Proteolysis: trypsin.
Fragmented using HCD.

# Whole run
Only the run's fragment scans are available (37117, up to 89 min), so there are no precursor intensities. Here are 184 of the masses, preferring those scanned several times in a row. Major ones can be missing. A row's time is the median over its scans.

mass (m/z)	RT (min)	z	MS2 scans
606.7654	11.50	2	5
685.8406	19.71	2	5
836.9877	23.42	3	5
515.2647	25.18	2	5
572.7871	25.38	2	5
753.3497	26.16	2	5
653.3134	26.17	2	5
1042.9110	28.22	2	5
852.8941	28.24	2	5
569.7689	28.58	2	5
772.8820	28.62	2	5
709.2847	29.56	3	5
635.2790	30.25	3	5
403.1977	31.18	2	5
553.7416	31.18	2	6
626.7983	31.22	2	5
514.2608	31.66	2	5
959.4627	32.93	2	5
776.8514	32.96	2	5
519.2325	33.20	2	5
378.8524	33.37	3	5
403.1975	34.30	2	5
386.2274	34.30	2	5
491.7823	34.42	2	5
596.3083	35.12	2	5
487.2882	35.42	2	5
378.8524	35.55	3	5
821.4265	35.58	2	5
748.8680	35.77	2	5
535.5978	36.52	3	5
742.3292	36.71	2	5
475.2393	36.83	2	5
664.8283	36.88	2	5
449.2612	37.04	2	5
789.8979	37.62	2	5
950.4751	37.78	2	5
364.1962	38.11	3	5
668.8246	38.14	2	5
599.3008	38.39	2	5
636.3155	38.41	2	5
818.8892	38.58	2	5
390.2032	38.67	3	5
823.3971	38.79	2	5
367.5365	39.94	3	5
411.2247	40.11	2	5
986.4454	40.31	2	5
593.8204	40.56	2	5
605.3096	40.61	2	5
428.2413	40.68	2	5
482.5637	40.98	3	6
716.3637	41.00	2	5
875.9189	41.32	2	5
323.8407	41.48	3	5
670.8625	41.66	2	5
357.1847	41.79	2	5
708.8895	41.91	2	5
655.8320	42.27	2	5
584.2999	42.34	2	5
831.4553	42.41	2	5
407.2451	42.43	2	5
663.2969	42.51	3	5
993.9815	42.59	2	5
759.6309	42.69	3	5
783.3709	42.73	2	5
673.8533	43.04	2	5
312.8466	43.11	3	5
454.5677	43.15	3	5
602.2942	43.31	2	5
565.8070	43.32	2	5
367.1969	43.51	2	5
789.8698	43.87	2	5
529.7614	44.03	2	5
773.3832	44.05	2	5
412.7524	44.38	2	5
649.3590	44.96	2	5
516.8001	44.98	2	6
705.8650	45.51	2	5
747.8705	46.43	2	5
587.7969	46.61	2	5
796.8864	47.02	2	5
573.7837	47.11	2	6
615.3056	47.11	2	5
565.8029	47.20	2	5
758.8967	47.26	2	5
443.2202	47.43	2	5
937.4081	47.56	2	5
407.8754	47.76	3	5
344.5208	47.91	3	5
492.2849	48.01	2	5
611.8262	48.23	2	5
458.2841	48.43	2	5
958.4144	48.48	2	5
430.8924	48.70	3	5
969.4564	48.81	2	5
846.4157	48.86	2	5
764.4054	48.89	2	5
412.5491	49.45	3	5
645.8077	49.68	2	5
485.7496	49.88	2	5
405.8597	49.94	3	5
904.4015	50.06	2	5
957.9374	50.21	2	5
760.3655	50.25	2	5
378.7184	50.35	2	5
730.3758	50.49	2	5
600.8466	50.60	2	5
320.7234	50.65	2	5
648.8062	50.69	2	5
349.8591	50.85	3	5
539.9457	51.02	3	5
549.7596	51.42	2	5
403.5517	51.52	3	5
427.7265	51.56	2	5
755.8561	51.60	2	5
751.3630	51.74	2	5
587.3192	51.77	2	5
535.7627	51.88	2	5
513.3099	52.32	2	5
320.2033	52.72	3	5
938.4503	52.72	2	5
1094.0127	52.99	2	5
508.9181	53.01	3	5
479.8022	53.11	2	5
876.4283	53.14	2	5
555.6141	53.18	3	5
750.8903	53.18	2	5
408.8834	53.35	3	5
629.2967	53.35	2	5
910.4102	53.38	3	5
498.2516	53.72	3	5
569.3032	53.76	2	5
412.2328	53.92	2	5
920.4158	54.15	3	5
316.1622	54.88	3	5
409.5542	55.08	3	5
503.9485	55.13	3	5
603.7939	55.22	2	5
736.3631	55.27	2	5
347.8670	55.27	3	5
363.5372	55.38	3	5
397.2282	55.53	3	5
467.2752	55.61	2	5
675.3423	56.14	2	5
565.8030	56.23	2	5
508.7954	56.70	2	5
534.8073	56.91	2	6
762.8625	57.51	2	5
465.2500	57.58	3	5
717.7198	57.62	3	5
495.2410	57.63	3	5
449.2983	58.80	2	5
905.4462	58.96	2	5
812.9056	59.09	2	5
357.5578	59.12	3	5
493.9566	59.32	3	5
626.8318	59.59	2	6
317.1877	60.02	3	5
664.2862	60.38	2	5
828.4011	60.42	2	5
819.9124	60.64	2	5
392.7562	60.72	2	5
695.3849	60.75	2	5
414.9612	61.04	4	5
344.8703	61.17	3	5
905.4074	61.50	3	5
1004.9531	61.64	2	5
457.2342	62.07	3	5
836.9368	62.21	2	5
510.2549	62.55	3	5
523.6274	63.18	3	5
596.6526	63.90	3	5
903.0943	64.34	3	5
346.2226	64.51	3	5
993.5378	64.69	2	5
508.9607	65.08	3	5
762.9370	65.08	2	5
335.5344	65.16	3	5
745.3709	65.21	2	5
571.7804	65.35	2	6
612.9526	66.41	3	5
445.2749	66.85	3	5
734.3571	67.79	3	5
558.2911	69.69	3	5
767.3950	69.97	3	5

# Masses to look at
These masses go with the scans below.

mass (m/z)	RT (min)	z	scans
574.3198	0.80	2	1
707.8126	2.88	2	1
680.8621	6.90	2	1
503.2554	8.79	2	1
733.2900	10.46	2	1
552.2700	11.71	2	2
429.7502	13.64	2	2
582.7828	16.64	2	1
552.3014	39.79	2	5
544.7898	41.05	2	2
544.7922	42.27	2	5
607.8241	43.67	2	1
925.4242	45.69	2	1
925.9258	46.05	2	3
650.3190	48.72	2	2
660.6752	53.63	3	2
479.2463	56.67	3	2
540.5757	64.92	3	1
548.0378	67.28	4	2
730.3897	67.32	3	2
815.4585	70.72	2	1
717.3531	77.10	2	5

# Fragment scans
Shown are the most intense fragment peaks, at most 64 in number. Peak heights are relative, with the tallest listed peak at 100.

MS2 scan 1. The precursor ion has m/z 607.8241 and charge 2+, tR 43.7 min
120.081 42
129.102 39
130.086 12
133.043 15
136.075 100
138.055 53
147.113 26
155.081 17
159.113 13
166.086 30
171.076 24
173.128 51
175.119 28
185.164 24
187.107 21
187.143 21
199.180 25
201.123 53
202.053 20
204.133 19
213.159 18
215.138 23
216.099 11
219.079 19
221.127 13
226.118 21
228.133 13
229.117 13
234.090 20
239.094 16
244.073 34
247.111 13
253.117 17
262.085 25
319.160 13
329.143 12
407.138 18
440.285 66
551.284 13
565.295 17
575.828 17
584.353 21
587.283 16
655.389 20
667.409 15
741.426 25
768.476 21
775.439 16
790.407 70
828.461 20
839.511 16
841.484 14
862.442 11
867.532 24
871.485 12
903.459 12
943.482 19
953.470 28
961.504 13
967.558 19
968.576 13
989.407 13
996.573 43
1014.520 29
Shortlist:
  AM[Oxidation]ESLVQPPVK (fairly high)
Explained peaks: 147.113 y1 | 440.285 y4 | 667.409 y6 | 867.532 y8 | 996.573 y9 | 219.079 b2 | 129.102 y1-H2O | 130.086 y1-NH3 | 155.081 b2-CH4SO | 575.828 prec-CH4SO²⁺

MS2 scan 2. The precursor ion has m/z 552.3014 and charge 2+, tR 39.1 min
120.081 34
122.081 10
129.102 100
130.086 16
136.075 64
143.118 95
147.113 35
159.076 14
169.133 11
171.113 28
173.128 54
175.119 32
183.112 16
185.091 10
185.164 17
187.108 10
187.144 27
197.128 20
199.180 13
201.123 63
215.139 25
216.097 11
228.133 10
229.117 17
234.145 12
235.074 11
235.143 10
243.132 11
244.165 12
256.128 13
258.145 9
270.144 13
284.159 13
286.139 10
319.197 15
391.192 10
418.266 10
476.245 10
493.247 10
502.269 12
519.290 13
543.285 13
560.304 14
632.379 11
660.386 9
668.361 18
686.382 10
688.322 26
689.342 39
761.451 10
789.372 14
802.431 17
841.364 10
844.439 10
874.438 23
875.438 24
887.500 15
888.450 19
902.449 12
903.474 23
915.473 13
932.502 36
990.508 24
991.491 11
Shortlist:
  ISTLEGDLQK (high)
Explained peaks: 147.113 y1 | 560.304 y5 | 689.342 y6 | 802.431 y7 | 903.474 y8 | 990.508 y9 | 201.123 b2 | 129.102 y1-H2O | 130.086 y1-NH3 | 258.145 y2-NH3 | 183.112 b2-H2O | 284.159 b3-H2O | 173.128 a2 | 286.139 internal GDL

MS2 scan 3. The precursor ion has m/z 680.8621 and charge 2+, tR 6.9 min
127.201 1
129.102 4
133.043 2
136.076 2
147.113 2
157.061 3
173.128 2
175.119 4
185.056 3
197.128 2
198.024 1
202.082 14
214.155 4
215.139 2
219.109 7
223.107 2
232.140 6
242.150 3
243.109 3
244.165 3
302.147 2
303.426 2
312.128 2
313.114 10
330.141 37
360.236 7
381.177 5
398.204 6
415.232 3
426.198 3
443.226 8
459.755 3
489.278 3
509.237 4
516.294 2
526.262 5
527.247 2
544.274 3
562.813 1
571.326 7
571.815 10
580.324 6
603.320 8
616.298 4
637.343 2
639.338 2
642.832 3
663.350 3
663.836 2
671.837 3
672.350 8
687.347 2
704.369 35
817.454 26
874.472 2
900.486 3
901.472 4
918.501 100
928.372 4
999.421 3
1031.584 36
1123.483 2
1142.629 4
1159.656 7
Shortlist:
  SNQITITNEKGR (high)
Explained peaks: 175.119 y1 | 232.140 y2 | 360.236 y3 | 489.278 y4 | 603.320 y5 | 704.369 y6 | 817.454 y7 | 918.501 y8 | 459.755 y8²⁺ | 1031.584 y9 | 516.294 y9²⁺ | 580.324 y10²⁺ | 637.343 y11²⁺ | 202.082 b2 | 330.141 b3 | 443.226 b4 | 544.274 b5 | 687.347 y6-NH3 | 900.486 y8-H2O | 901.472 y8-NH3 | 571.326 y10-H2O²⁺ | 571.815 y10-NH3²⁺ | 185.056 b2-NH3 | 312.128 b3-H2O | 313.114 b3-NH3 | 426.198 b4-NH3 | 526.262 b5-H2O | 527.247 b5-NH3 | 302.147 a3 | 415.232 a4 | 672.350 prec-NH3²⁺ | 197.128 internal IT-H2O | 214.155 internal QI-CO | 215.139 internal IT | 242.150 internal QI | 243.109 internal NQ

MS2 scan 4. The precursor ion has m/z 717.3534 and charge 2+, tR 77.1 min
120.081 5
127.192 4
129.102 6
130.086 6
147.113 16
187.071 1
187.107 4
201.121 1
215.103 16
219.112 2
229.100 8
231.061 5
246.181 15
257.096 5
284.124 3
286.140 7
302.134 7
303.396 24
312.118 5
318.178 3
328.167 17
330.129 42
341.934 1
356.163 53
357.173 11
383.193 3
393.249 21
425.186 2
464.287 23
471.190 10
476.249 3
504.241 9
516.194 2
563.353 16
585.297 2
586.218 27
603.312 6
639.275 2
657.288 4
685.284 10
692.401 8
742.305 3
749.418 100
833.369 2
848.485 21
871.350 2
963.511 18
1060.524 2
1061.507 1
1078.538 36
Shortlist: no reliable match

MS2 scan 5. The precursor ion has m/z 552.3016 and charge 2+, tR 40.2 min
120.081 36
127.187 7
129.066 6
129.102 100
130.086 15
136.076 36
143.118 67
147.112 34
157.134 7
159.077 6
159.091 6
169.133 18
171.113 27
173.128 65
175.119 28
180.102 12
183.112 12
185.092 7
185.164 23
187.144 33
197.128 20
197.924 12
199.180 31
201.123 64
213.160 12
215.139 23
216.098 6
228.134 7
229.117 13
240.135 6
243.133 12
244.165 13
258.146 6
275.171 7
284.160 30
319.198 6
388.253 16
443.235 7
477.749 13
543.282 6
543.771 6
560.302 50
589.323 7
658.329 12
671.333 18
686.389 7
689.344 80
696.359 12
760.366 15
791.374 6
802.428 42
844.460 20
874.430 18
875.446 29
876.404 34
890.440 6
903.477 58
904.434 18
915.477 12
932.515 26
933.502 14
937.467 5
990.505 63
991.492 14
Same precursor as scan 2. Shared peaks include scan 2's b2, y1, y5, y6, y7, y8 and y9.
Shortlist:
  ISTLEGDLQK (high)
Explained peaks: 147.112 y1 | 275.171 y2 | 388.253 y3 | 560.302 y5 | 689.344 y6 | 802.428 y7 | 903.477 y8 | 990.505 y9 | 201.123 b2 | 129.102 y1-H2O | 130.086 y1-NH3 | 258.146 y2-NH3 | 543.282 y5-NH3 | 671.333 y6-H2O | 443.235 y8-H2O²⁺ | 183.112 b2-H2O | 284.160 b3-H2O | 173.128 a2 | 187.144 internal TL-CO | 197.128 internal TL-H2O | 215.139 internal TL | 229.117 internal DL | 243.133 internal LE

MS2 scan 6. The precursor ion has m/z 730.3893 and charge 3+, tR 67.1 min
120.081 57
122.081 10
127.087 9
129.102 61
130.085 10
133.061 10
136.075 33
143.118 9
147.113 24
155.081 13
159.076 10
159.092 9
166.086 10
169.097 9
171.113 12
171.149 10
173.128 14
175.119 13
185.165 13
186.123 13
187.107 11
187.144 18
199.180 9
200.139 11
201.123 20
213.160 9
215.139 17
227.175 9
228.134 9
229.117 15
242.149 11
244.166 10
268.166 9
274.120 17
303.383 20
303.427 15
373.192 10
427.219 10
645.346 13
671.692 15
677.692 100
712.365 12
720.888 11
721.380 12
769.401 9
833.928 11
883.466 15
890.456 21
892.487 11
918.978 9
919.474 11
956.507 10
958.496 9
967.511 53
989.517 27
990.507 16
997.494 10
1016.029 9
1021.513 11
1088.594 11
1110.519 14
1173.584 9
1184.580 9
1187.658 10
Shortlist:
  TGPPAVELTTADEVKEFKEK (fairly high)
Explained peaks: 147.113 y1 | 769.401 y13²⁺ | 833.928 y14²⁺ | 883.466 y15²⁺ | 918.978 y16²⁺ | 1016.029 y18²⁺ | 677.692 y18³⁺ | 159.076 b2 | 967.511 b10 | 129.102 y1-H2O | 130.085 y1-NH3 | 958.496 y17-H2O²⁺ | 228.134 a3 | 268.166 internal PAV | 120.081 F immonium | 919.474 y16²⁺ isotope

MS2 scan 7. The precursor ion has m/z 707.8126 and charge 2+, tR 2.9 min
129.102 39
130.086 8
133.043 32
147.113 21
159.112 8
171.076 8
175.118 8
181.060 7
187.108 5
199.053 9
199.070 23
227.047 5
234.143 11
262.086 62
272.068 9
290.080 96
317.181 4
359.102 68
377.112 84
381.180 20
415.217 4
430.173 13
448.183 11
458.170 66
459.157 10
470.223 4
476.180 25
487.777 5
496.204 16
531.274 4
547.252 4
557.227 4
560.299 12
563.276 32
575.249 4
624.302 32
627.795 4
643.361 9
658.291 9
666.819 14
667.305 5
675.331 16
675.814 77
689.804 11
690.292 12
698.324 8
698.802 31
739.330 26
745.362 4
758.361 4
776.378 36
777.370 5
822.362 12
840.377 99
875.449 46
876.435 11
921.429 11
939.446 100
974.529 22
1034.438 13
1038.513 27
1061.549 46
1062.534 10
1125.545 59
Shortlist:
  C[Carbamidomethyl]ESVVTDKDM[Oxidation]SK (high)
Explained peaks: 147.113 y1 | 234.143 y2 | 381.180 y3 | 496.204 y4 | 624.302 y5 | 739.330 y6 | 840.377 y7 | 939.446 y8 | 470.223 y8²⁺ | 1038.513 y9 | 1125.545 y10 | 563.276 y10²⁺ | 627.795 y11²⁺ | 290.080 b2 | 377.112 b3 | 476.180 b4 | 575.249 b5 | 1034.438 b9 | 129.102 y1-H2O | 130.086 y1-NH3 | 317.181 y3-CH4SO | 560.299 y5-CH4SO | 675.331 y6-CH4SO | 776.378 y7-CH4SO | 822.362 y7-H2O | 875.449 y8-CH4SO | 921.429 y8-H2O | 1061.549 y10-CH4SO | 531.274 y10-CH4SO²⁺ | 272.068 b2-H2O | 359.102 b3-H2O | 458.170 b4-H2O | 658.291 b6-H2O | 133.043 a1 | 262.086 a2 | 448.183 a4 | 547.252 a5 | 675.814 prec-CH4SO²⁺ | 698.802 prec-H2O²⁺ | 159.112 internal SV-CO | 187.108 internal SV | 415.217 internal ESVV

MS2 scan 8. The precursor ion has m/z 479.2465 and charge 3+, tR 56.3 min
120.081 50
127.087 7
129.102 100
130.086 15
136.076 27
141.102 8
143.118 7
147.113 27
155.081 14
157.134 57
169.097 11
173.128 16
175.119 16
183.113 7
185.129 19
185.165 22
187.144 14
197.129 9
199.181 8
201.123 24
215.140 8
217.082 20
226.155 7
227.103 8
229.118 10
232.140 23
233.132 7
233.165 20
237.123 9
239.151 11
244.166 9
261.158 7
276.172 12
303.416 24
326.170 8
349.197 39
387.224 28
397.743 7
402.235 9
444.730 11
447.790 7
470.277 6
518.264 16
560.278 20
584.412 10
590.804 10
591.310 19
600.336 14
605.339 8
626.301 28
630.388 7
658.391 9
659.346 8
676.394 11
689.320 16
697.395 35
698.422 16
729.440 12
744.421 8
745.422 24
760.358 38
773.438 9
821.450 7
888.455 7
Shortlist:
  ALSEFKAEGGVDGR (high)
Explained peaks: 175.119 y1 | 232.140 y2 | 560.278 y6 | 689.320 y7 | 760.358 y8 | 888.455 y9 | 444.730 y9²⁺ | 518.264 y10²⁺ | 626.301 y12²⁺ | 185.129 b2 | 659.346 b6-NH3 | 157.134 a2 | 244.166 a3 | 120.081 F immonium

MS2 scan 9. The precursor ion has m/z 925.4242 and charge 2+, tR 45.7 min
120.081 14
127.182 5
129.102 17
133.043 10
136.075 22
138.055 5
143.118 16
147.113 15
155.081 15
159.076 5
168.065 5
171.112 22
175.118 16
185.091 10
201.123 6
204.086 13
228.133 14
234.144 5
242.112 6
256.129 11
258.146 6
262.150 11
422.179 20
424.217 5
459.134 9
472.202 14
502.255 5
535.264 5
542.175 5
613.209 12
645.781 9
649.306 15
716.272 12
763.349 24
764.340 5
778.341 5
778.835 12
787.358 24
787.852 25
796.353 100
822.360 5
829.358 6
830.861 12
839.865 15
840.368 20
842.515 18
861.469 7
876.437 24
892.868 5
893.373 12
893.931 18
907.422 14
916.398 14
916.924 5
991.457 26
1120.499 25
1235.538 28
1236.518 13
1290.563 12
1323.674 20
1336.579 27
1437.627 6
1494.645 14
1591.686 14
Shortlist:
  GLSPGTTDEDLNNLC[Carbamidomethyl]SR via the M+1 peak (high)
Explained peaks: 175.118 y1 | 262.150 y2 | 422.179 y3 | 535.264 y4 | 649.306 y5 | 763.349 y6 | 876.437 y7 | 991.457 y8 | 1120.499 y9 | 1235.538 y10 | 1336.579 y11 | 1437.627 y12 | 1494.645 y13 | 1591.686 y14 | 796.353 y14²⁺ | 839.865 y15²⁺ | 171.112 b2 | 258.146 b3 | 787.358 y14-H2O²⁺ | 830.861 y15-H2O²⁺ | 840.368 b9-H2O | 143.118 a2 | 916.398 prec-NH3²⁺ | 155.081 internal PG | 159.076 internal GT | 185.091 internal SP | 201.123 internal LS | 228.133 internal LN | 242.112 internal SPG | 256.129 internal PGT | 472.202 internal EDLN | 133.043 C(cam) immonium

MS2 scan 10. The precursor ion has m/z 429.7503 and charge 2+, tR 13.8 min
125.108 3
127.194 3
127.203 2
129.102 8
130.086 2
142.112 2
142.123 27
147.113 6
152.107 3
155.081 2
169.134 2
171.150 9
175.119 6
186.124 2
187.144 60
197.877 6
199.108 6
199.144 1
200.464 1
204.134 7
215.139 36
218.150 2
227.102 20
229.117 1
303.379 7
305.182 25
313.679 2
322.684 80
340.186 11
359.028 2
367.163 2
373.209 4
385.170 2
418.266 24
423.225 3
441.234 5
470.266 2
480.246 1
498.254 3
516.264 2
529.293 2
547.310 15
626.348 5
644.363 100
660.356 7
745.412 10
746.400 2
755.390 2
Shortlist:
  TLPEISAK (low)
  TIPEISAK (low)
I/L variants: identical fragment masses.
Explained peaks for the leading candidate: 147.113 y1 | 218.150 y2 | 305.182 y3 | 418.266 y4 | 547.310 y5 | 644.363 y6 | 322.684 y6²⁺ | 215.139 b2 | 441.234 b4 | 129.102 y1-H2O | 130.086 y1-NH3 | 529.293 y5-H2O | 626.348 y6-H2O | 313.679 y6-H2O²⁺ | 423.225 b4-H2O | 187.144 a2 | 199.108 internal PE-CO | 227.102 internal PE | 340.186 internal LPE | 498.254 internal PEISA

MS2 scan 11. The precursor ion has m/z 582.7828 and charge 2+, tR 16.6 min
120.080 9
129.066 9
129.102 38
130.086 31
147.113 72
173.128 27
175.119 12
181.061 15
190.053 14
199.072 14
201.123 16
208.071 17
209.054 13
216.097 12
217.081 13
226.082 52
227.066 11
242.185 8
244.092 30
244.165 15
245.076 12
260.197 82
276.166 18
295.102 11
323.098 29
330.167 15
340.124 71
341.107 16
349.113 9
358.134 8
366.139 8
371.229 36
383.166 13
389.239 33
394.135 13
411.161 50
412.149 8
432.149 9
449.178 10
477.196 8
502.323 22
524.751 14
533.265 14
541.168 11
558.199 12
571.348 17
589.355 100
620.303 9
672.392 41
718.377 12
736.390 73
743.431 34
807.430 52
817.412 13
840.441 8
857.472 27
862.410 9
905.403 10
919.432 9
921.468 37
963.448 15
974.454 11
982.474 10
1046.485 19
Shortlist:
  ENNAM[Oxidation]SLELK (high)
Explained peaks: 147.113 y1 | 260.197 y2 | 389.239 y3 | 502.323 y4 | 589.355 y5 | 736.390 y6 | 807.430 y7 | 921.468 y8 | 244.092 b2 | 358.134 b3 | 129.102 y1-H2O | 130.086 y1-NH3 | 242.185 y2-H2O | 371.229 y3-H2O | 571.348 y5-H2O | 672.392 y6-CH4SO | 718.377 y6-H2O | 743.431 y7-CH4SO | 857.472 y8-CH4SO | 226.082 b2-H2O | 227.066 b2-NH3 | 340.124 b3-H2O | 341.107 b3-NH3 | 411.161 b4-H2O | 412.149 b4-NH3 | 558.199 b5-H2O | 216.097 a2 | 173.128 internal SL-CO | 201.123 internal SL | 330.167 internal SLE

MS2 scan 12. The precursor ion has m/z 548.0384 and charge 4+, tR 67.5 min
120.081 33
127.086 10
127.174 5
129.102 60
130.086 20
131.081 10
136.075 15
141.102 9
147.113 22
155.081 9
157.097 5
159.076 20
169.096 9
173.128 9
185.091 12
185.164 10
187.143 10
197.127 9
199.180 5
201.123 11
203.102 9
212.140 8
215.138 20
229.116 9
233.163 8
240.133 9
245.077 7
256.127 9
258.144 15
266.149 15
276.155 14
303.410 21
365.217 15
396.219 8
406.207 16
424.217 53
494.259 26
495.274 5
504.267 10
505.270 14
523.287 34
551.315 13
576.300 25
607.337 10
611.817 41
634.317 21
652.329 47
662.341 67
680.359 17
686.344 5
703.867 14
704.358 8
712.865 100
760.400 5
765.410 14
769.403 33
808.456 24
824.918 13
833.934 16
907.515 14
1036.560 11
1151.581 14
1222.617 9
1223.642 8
The same neutral mass as scan 6, at another charge and at about the same time. Recurring here: scan 6's b2, y1, y13²⁺ and y14²⁺.
Shortlist:
  TGPPAVELTTADEVKEFKEK (high)
Explained peaks: 147.113 y1 | 276.155 y2 | 551.315 y4 | 680.359 y5 | 808.456 y6 | 907.515 y7 | 1036.560 y8 | 1151.581 y9 | 576.300 y9²⁺ | 1222.617 y10 | 611.817 y10²⁺ | 662.341 y11²⁺ | 712.865 y12²⁺ | 769.403 y13²⁺ | 833.934 y14²⁺ | 159.076 b2 | 256.127 b3 | 424.217 b5 | 523.287 b6 | 652.329 b7 | 765.410 b8 | 129.102 y1-H2O | 130.086 y1-NH3 | 258.144 y2-H2O | 396.219 y6-NH3²⁺ | 703.867 y12-H2O²⁺ | 704.358 y12-NH3²⁺ | 760.400 y13-H2O²⁺ | 824.918 y14-H2O²⁺ | 406.207 b5-H2O | 505.270 b6-H2O | 634.317 b7-H2O | 131.081 a2 | 127.086 internal GP-CO | 141.102 internal PA-CO | 155.081 internal GP | 169.096 internal PA | 185.091 internal TT-H2O | 187.143 internal LT-CO | 197.127 internal LT-H2O | 201.123 internal VE-CO | 203.102 internal TT | 215.138 internal LT | 229.116 internal VE | 245.077 internal DE | 266.149 internal PPA | 365.217 internal PPAV | 494.259 internal PPAVE | 120.081 F immonium

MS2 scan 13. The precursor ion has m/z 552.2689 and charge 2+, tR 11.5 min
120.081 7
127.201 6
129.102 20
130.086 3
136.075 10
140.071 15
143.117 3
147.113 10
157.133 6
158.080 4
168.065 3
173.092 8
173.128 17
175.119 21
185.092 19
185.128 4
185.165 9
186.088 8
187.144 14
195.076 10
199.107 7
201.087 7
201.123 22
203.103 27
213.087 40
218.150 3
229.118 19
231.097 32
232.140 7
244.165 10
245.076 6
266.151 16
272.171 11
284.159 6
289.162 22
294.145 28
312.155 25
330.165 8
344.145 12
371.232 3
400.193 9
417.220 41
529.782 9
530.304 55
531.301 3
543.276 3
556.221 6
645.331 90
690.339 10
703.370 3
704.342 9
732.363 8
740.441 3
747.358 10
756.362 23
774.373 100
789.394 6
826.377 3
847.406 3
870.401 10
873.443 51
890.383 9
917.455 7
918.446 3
Shortlist:
  ETVEDIQNR (high)
Explained peaks: 175.119 y1 | 289.162 y2 | 417.220 y3 | 530.304 y4 | 645.331 y5 | 774.373 y6 | 873.443 y7 | 231.097 b2 | 330.165 b3 | 400.193 y3-NH3 | 756.362 y6-H2O | 213.087 b2-H2O | 312.155 b3-H2O | 556.221 b5-H2O | 203.103 a2 | 173.128 internal TV-CO | 201.123 internal TV | 229.118 internal VE | 245.076 internal ED | 344.145 internal VED

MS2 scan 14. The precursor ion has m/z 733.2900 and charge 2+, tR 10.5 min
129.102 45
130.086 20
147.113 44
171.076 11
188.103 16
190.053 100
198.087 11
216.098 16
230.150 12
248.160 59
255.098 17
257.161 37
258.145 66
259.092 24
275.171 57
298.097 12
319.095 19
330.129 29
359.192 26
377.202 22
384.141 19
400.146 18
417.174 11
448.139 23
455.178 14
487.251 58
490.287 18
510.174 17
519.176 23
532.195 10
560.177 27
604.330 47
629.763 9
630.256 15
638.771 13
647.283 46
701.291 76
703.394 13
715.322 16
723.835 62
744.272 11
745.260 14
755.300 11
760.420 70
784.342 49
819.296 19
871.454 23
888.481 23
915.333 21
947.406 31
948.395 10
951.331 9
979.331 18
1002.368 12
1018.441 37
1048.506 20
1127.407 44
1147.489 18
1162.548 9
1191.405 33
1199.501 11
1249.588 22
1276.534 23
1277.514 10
Shortlist:
  [Acetyl]-M[Oxidation]EEAYHC[Carbamidomethyl]PDQK (high)
Explained peaks: 147.113 y1 | 275.171 y2 | 487.251 y4 | 647.283 y5 | 784.342 y6 | 947.406 y7 | 1018.441 y8 | 1147.489 y9 | 1276.534 y10 | 638.771 y10²⁺ | 190.053 b1 | 319.095 b2 | 448.139 b3 | 519.176 b4 | 819.296 b6 | 979.331 b7 | 1191.405 b9 | 129.102 y1-H2O | 130.086 y1-NH3 | 257.161 y2-H2O | 258.145 y2-NH3 | 630.256 y5-NH3 | 629.763 y10-H2O²⁺ | 255.098 b2-CH4SO | 384.141 b3-CH4SO | 455.178 b4-CH4SO | 755.300 b6-CH4SO | 915.333 b7-CH4SO | 1127.407 b9-CH4SO | 951.331 a7 | 701.291 prec-CH4SO²⁺ | 259.092 internal EE | 298.097 internal HC[Carbamidomethyl] | 330.129 internal EEA | 510.174 internal HC[Carbamidomethyl]PD | 532.195 internal AYHC[Carbamidomethyl]

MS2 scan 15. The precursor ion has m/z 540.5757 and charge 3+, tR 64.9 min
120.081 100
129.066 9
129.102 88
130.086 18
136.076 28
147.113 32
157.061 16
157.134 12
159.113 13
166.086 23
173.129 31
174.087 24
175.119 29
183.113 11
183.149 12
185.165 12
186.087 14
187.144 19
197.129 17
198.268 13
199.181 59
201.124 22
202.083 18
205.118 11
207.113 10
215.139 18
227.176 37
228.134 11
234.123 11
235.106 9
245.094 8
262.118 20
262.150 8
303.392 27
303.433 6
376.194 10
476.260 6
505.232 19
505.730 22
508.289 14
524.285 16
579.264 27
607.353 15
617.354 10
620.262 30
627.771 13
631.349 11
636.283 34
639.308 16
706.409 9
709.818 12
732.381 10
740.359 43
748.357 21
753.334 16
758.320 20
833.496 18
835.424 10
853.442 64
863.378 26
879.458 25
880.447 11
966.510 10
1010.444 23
Shortlist:
  NSFNFFDKDENSR (high)
Explained peaks: 175.119 y1 | 262.150 y2 | 376.194 y3 | 505.232 y4 | 620.262 y5 | 748.357 y6 | 863.378 y7 | 1010.444 y8 | 505.730 y8²⁺ | 579.264 y9²⁺ | 636.283 y10²⁺ | 709.818 y11²⁺ | 753.334 y12²⁺ | 202.083 b2 | 627.771 y10-NH3²⁺ | 174.087 a2 | 120.081 F immonium

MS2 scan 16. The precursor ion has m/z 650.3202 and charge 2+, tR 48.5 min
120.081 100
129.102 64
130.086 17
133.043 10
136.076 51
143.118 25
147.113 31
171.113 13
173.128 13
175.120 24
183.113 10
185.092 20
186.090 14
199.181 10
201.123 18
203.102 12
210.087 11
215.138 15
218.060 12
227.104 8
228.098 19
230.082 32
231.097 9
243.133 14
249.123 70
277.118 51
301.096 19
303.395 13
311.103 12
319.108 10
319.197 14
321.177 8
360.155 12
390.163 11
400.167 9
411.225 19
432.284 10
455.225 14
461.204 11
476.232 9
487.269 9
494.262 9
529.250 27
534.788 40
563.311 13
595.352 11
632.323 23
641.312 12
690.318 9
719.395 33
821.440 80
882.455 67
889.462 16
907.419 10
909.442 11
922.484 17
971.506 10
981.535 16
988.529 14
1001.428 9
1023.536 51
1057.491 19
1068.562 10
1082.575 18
Shortlist:
  GC[Carbamidomethyl]TVYGVIESSK (high)
Explained peaks: 147.113 y1 | 321.177 y3 | 563.311 y5 | 719.395 y7 | 882.455 y8 | 981.535 y9 | 1082.575 y10 | 218.060 b2 | 319.108 b3 | 129.102 y1-H2O | 130.086 y1-NH3 | 301.096 b3-H2O | 400.167 b4-H2O | 641.312 prec-H2O²⁺ | 133.043 C(cam) immonium | 136.076 Y immonium

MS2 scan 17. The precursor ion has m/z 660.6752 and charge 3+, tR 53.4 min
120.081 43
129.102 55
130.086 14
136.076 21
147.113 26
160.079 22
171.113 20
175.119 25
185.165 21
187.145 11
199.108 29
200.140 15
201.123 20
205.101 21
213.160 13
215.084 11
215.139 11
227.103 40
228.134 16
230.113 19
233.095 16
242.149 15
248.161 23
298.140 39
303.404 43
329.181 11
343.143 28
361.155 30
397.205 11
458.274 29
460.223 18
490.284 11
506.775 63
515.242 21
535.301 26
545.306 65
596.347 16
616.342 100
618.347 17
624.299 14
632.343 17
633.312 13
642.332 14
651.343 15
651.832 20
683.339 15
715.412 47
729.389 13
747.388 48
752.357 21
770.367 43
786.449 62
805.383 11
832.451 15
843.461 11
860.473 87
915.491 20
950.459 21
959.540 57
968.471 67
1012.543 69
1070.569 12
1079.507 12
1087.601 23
Shortlist:
  KEGEAPASPTPEAVASPVSR (high)
Explained peaks: 175.119 y1 | 458.274 y4 | 545.306 y5 | 616.342 y6 | 715.412 y7 | 786.449 y8 | 915.491 y9 | 1012.543 y10 | 506.775 y10²⁺ | 515.242 b5 | 683.339 b7 | 770.367 b8 | 968.471 b10 | 298.140 b3-NH3 | 752.357 b8-H2O | 950.459 b10-H2O | 624.299 b13-H2O²⁺ | 171.113 internal AV | 199.108 internal PT | 227.103 internal PE | 242.149 internal AVA | 329.181 internal AVAS

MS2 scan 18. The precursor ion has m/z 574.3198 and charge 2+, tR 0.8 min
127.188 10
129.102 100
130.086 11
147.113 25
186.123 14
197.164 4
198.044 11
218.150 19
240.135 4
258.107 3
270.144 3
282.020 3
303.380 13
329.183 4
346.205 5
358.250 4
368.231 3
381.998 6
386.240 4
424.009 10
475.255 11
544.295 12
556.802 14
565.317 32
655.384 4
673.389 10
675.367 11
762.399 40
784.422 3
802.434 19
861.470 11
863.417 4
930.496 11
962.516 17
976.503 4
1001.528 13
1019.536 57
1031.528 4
Shortlist:
  KGTVSTVEQAK (high)
Explained peaks: 147.113 y1 | 218.150 y2 | 346.205 y3 | 475.255 y4 | 675.367 y6 | 762.399 y7 | 861.470 y8 | 962.516 y9 | 1019.536 y10 | 186.123 b2 | 386.240 b4 | 673.389 b7 | 802.434 b8 | 930.496 b9 | 1001.528 b10 | 129.102 y1-H2O | 130.086 y1-NH3 | 329.183 y3-NH3 | 270.144 b3-NH3 | 368.231 b4-H2O | 655.384 b7-H2O | 784.422 b8-H2O | 565.317 prec-H2O²⁺ | 258.107 internal EQ

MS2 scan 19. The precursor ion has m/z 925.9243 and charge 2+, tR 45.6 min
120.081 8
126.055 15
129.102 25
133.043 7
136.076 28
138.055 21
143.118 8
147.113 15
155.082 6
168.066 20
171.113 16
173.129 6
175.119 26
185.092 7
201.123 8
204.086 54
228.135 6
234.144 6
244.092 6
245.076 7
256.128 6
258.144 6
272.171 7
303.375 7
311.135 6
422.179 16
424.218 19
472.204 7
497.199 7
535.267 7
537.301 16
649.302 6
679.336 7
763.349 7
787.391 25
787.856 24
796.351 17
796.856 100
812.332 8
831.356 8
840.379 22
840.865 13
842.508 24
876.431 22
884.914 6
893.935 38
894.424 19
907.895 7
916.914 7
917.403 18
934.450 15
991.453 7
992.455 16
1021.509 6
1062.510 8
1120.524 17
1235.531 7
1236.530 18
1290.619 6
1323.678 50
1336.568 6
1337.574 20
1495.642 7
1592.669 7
Shortlist:
  GLSPGTTDEDLNNLC[Carbamidomethyl]SR via the M+2 peak (high)
Explained peaks: 175.119 y1 | 422.179 y3 | 535.267 y4 | 649.302 y5 | 763.349 y6 | 876.431 y7 | 991.453 y8 | 1120.524 y9 | 1235.531 y10 | 1336.568 y11 | 796.351 y14²⁺ | 171.113 b2 | 258.144 b3 | 787.856 y14-NH3²⁺ | 831.356 y15-NH3²⁺ | 840.379 b9-H2O | 143.118 a2 | 256.128 internal PGT | 472.204 internal EDLN | 133.043 C(cam) immonium | 796.856 y14²⁺ isotope | 992.455 y8 isotope | 1236.530 y10 isotope | 1337.574 y11 isotope

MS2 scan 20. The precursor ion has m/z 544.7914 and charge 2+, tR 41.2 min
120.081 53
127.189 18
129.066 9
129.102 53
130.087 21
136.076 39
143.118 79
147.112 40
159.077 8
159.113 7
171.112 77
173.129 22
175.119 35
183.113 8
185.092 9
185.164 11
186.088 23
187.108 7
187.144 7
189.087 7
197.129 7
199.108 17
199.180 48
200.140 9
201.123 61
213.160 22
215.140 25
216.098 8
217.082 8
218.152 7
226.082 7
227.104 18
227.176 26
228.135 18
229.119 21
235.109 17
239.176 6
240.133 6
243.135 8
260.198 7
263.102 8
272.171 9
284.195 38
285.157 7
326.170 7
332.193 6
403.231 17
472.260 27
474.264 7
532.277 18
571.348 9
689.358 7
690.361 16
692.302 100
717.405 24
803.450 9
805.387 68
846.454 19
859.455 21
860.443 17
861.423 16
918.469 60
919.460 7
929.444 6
Shortlist:
  AVLLC[Carbamidomethyl]EANAK (high)
Explained peaks: 147.112 y1 | 218.152 y2 | 332.193 y3 | 403.231 y4 | 532.277 y5 | 692.302 y6 | 805.387 y7 | 918.469 y8 | 171.112 b2 | 284.195 b3 | 129.102 y1-H2O | 130.087 y1-NH3 | 200.140 y2-H2O | 201.123 y2-NH3 | 143.118 a2 | 185.164 internal VL-CO | 186.088 internal AN | 199.180 internal LL-CO | 213.160 internal VL | 227.176 internal LL

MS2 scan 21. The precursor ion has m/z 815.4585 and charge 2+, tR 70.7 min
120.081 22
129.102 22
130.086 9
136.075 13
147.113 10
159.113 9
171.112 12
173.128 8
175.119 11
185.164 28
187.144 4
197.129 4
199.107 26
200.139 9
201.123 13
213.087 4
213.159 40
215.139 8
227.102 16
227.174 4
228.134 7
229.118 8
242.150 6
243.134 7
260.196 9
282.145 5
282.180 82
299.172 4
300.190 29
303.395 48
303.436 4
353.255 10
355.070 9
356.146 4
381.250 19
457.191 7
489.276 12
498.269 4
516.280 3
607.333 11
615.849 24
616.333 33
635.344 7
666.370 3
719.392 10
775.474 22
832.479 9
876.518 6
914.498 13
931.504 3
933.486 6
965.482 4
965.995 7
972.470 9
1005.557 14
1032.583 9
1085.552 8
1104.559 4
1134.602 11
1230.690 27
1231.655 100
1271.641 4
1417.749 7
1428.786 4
Shortlist:
  VLSVPEETPFTAVLK (high)
Explained peaks: 147.113 y1 | 260.196 y2 | 775.474 y7 | 876.518 y8 | 1005.557 y9 | 1134.602 y10 | 1231.655 y11 | 616.333 y11²⁺ | 1417.749 y13 | 213.159 b2 | 300.190 b3 | 1271.641 b12 | 129.102 y1-H2O | 130.086 y1-NH3 | 282.180 b3-H2O | 381.250 b4-H2O | 185.164 a2 | 171.112 internal AV | 173.128 internal LS-CO | 197.129 internal VP | 199.107 internal TP | 201.123 internal LS | 227.102 internal PE | 356.146 internal PEE | 457.191 internal PEET | 516.280 internal PFTAV | 120.081 F immonium

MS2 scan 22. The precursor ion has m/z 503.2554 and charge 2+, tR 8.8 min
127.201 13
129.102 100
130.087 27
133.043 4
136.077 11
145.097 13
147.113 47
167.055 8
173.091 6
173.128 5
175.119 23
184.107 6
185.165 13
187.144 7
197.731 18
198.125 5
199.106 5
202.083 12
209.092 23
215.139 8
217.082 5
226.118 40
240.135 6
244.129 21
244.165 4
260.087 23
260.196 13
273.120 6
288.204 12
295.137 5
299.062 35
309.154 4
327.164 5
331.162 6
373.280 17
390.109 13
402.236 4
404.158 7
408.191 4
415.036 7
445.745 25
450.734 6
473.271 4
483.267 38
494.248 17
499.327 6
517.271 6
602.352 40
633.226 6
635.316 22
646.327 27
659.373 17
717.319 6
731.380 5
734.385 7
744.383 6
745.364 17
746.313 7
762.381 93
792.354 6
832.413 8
Shortlist:
  DKC[Carbamidomethyl]GGDLLK (fairly high)
Explained peaks: 147.113 y1 | 260.196 y2 | 373.280 y3 | 602.352 y6 | 762.381 y7 | 445.745 y8²⁺ | 244.129 b2 | 404.158 b3 | 633.226 b6 | 746.313 b7 | 129.102 y1-H2O | 130.087 y1-NH3 | 226.118 b2-H2O | 494.248 prec-H2O²⁺ | 390.109 internal C[Carbamidomethyl]GGD | 133.043 C(cam) immonium

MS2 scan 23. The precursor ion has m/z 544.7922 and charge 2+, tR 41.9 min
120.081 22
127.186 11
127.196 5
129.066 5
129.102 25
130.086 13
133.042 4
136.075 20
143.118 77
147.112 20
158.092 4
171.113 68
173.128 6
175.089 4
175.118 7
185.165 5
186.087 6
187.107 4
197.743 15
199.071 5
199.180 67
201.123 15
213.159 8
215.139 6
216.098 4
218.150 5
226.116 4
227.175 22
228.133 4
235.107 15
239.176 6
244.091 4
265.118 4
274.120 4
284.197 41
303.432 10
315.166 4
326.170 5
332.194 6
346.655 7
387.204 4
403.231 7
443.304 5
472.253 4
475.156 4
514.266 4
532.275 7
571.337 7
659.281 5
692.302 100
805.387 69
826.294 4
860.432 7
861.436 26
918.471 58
The same precursor as scan 20. Shared peaks include scan 20's y1, y2, y3, y4, y5, y6, y7 and y8.
Shortlist:
  AVLLC[Carbamidomethyl]EANAK (high)
Explained peaks: 147.112 y1 | 218.150 y2 | 332.194 y3 | 403.231 y4 | 532.275 y5 | 692.302 y6 | 346.655 y6²⁺ | 805.387 y7 | 918.471 y8 | 171.113 b2 | 284.197 b3 | 129.102 y1-H2O | 130.086 y1-NH3 | 201.123 y2-NH3 | 315.166 y3-NH3 | 514.266 y5-H2O | 143.118 a2 | 158.092 internal AN-CO | 185.165 internal VL-CO | 186.087 internal AN | 199.180 internal LL-CO | 213.159 internal VL | 227.175 internal LL | 274.120 internal LC[Carbamidomethyl] | 387.204 internal LLC[Carbamidomethyl] | 133.042 C(cam) immonium

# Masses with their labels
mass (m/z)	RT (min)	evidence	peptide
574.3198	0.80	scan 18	KGTVSTVEQAK
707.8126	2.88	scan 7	C[Carbamidomethyl]ESVVTDKDM[Oxidation]SK
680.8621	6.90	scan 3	SNQITITNEKGR
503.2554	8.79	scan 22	DKC[Carbamidomethyl]GGDLLK
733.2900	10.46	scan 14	[Acetyl]-M[Oxidation]EEAYHC[Carbamidomethyl]PDQK
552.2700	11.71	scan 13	ETVEDIQNR
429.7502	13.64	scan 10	TLPEISAK (I or L uncertain)
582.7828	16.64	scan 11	ENNAM[Oxidation]SLELK
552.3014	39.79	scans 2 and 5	ISTLEGDLQK
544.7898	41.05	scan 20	AVLLC[Carbamidomethyl]EANAK
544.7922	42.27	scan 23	AVLLC[Carbamidomethyl]EANAK
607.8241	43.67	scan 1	AM[Oxidation]ESLVQPPVK
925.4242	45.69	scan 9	GLSPGTTDEDLNNLC[Carbamidomethyl]SR via the M+1 peak
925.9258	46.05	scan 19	GLSPGTTDEDLNNLC[Carbamidomethyl]SR via the M+2 peak
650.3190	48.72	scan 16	GC[Carbamidomethyl]TVYGVIESSK
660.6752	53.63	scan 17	KEGEAPASPTPEAVASPVSR
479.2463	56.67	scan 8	ALSEFKAEGGVDGR
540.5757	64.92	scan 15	NSFNFFDKDENSR
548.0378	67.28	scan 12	TGPPAVELTTADEVKEFKEK
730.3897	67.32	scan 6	TGPPAVELTTADEVKEFKEK
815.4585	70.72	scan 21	VLSVPEETPFTAVLK
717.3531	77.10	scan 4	unknown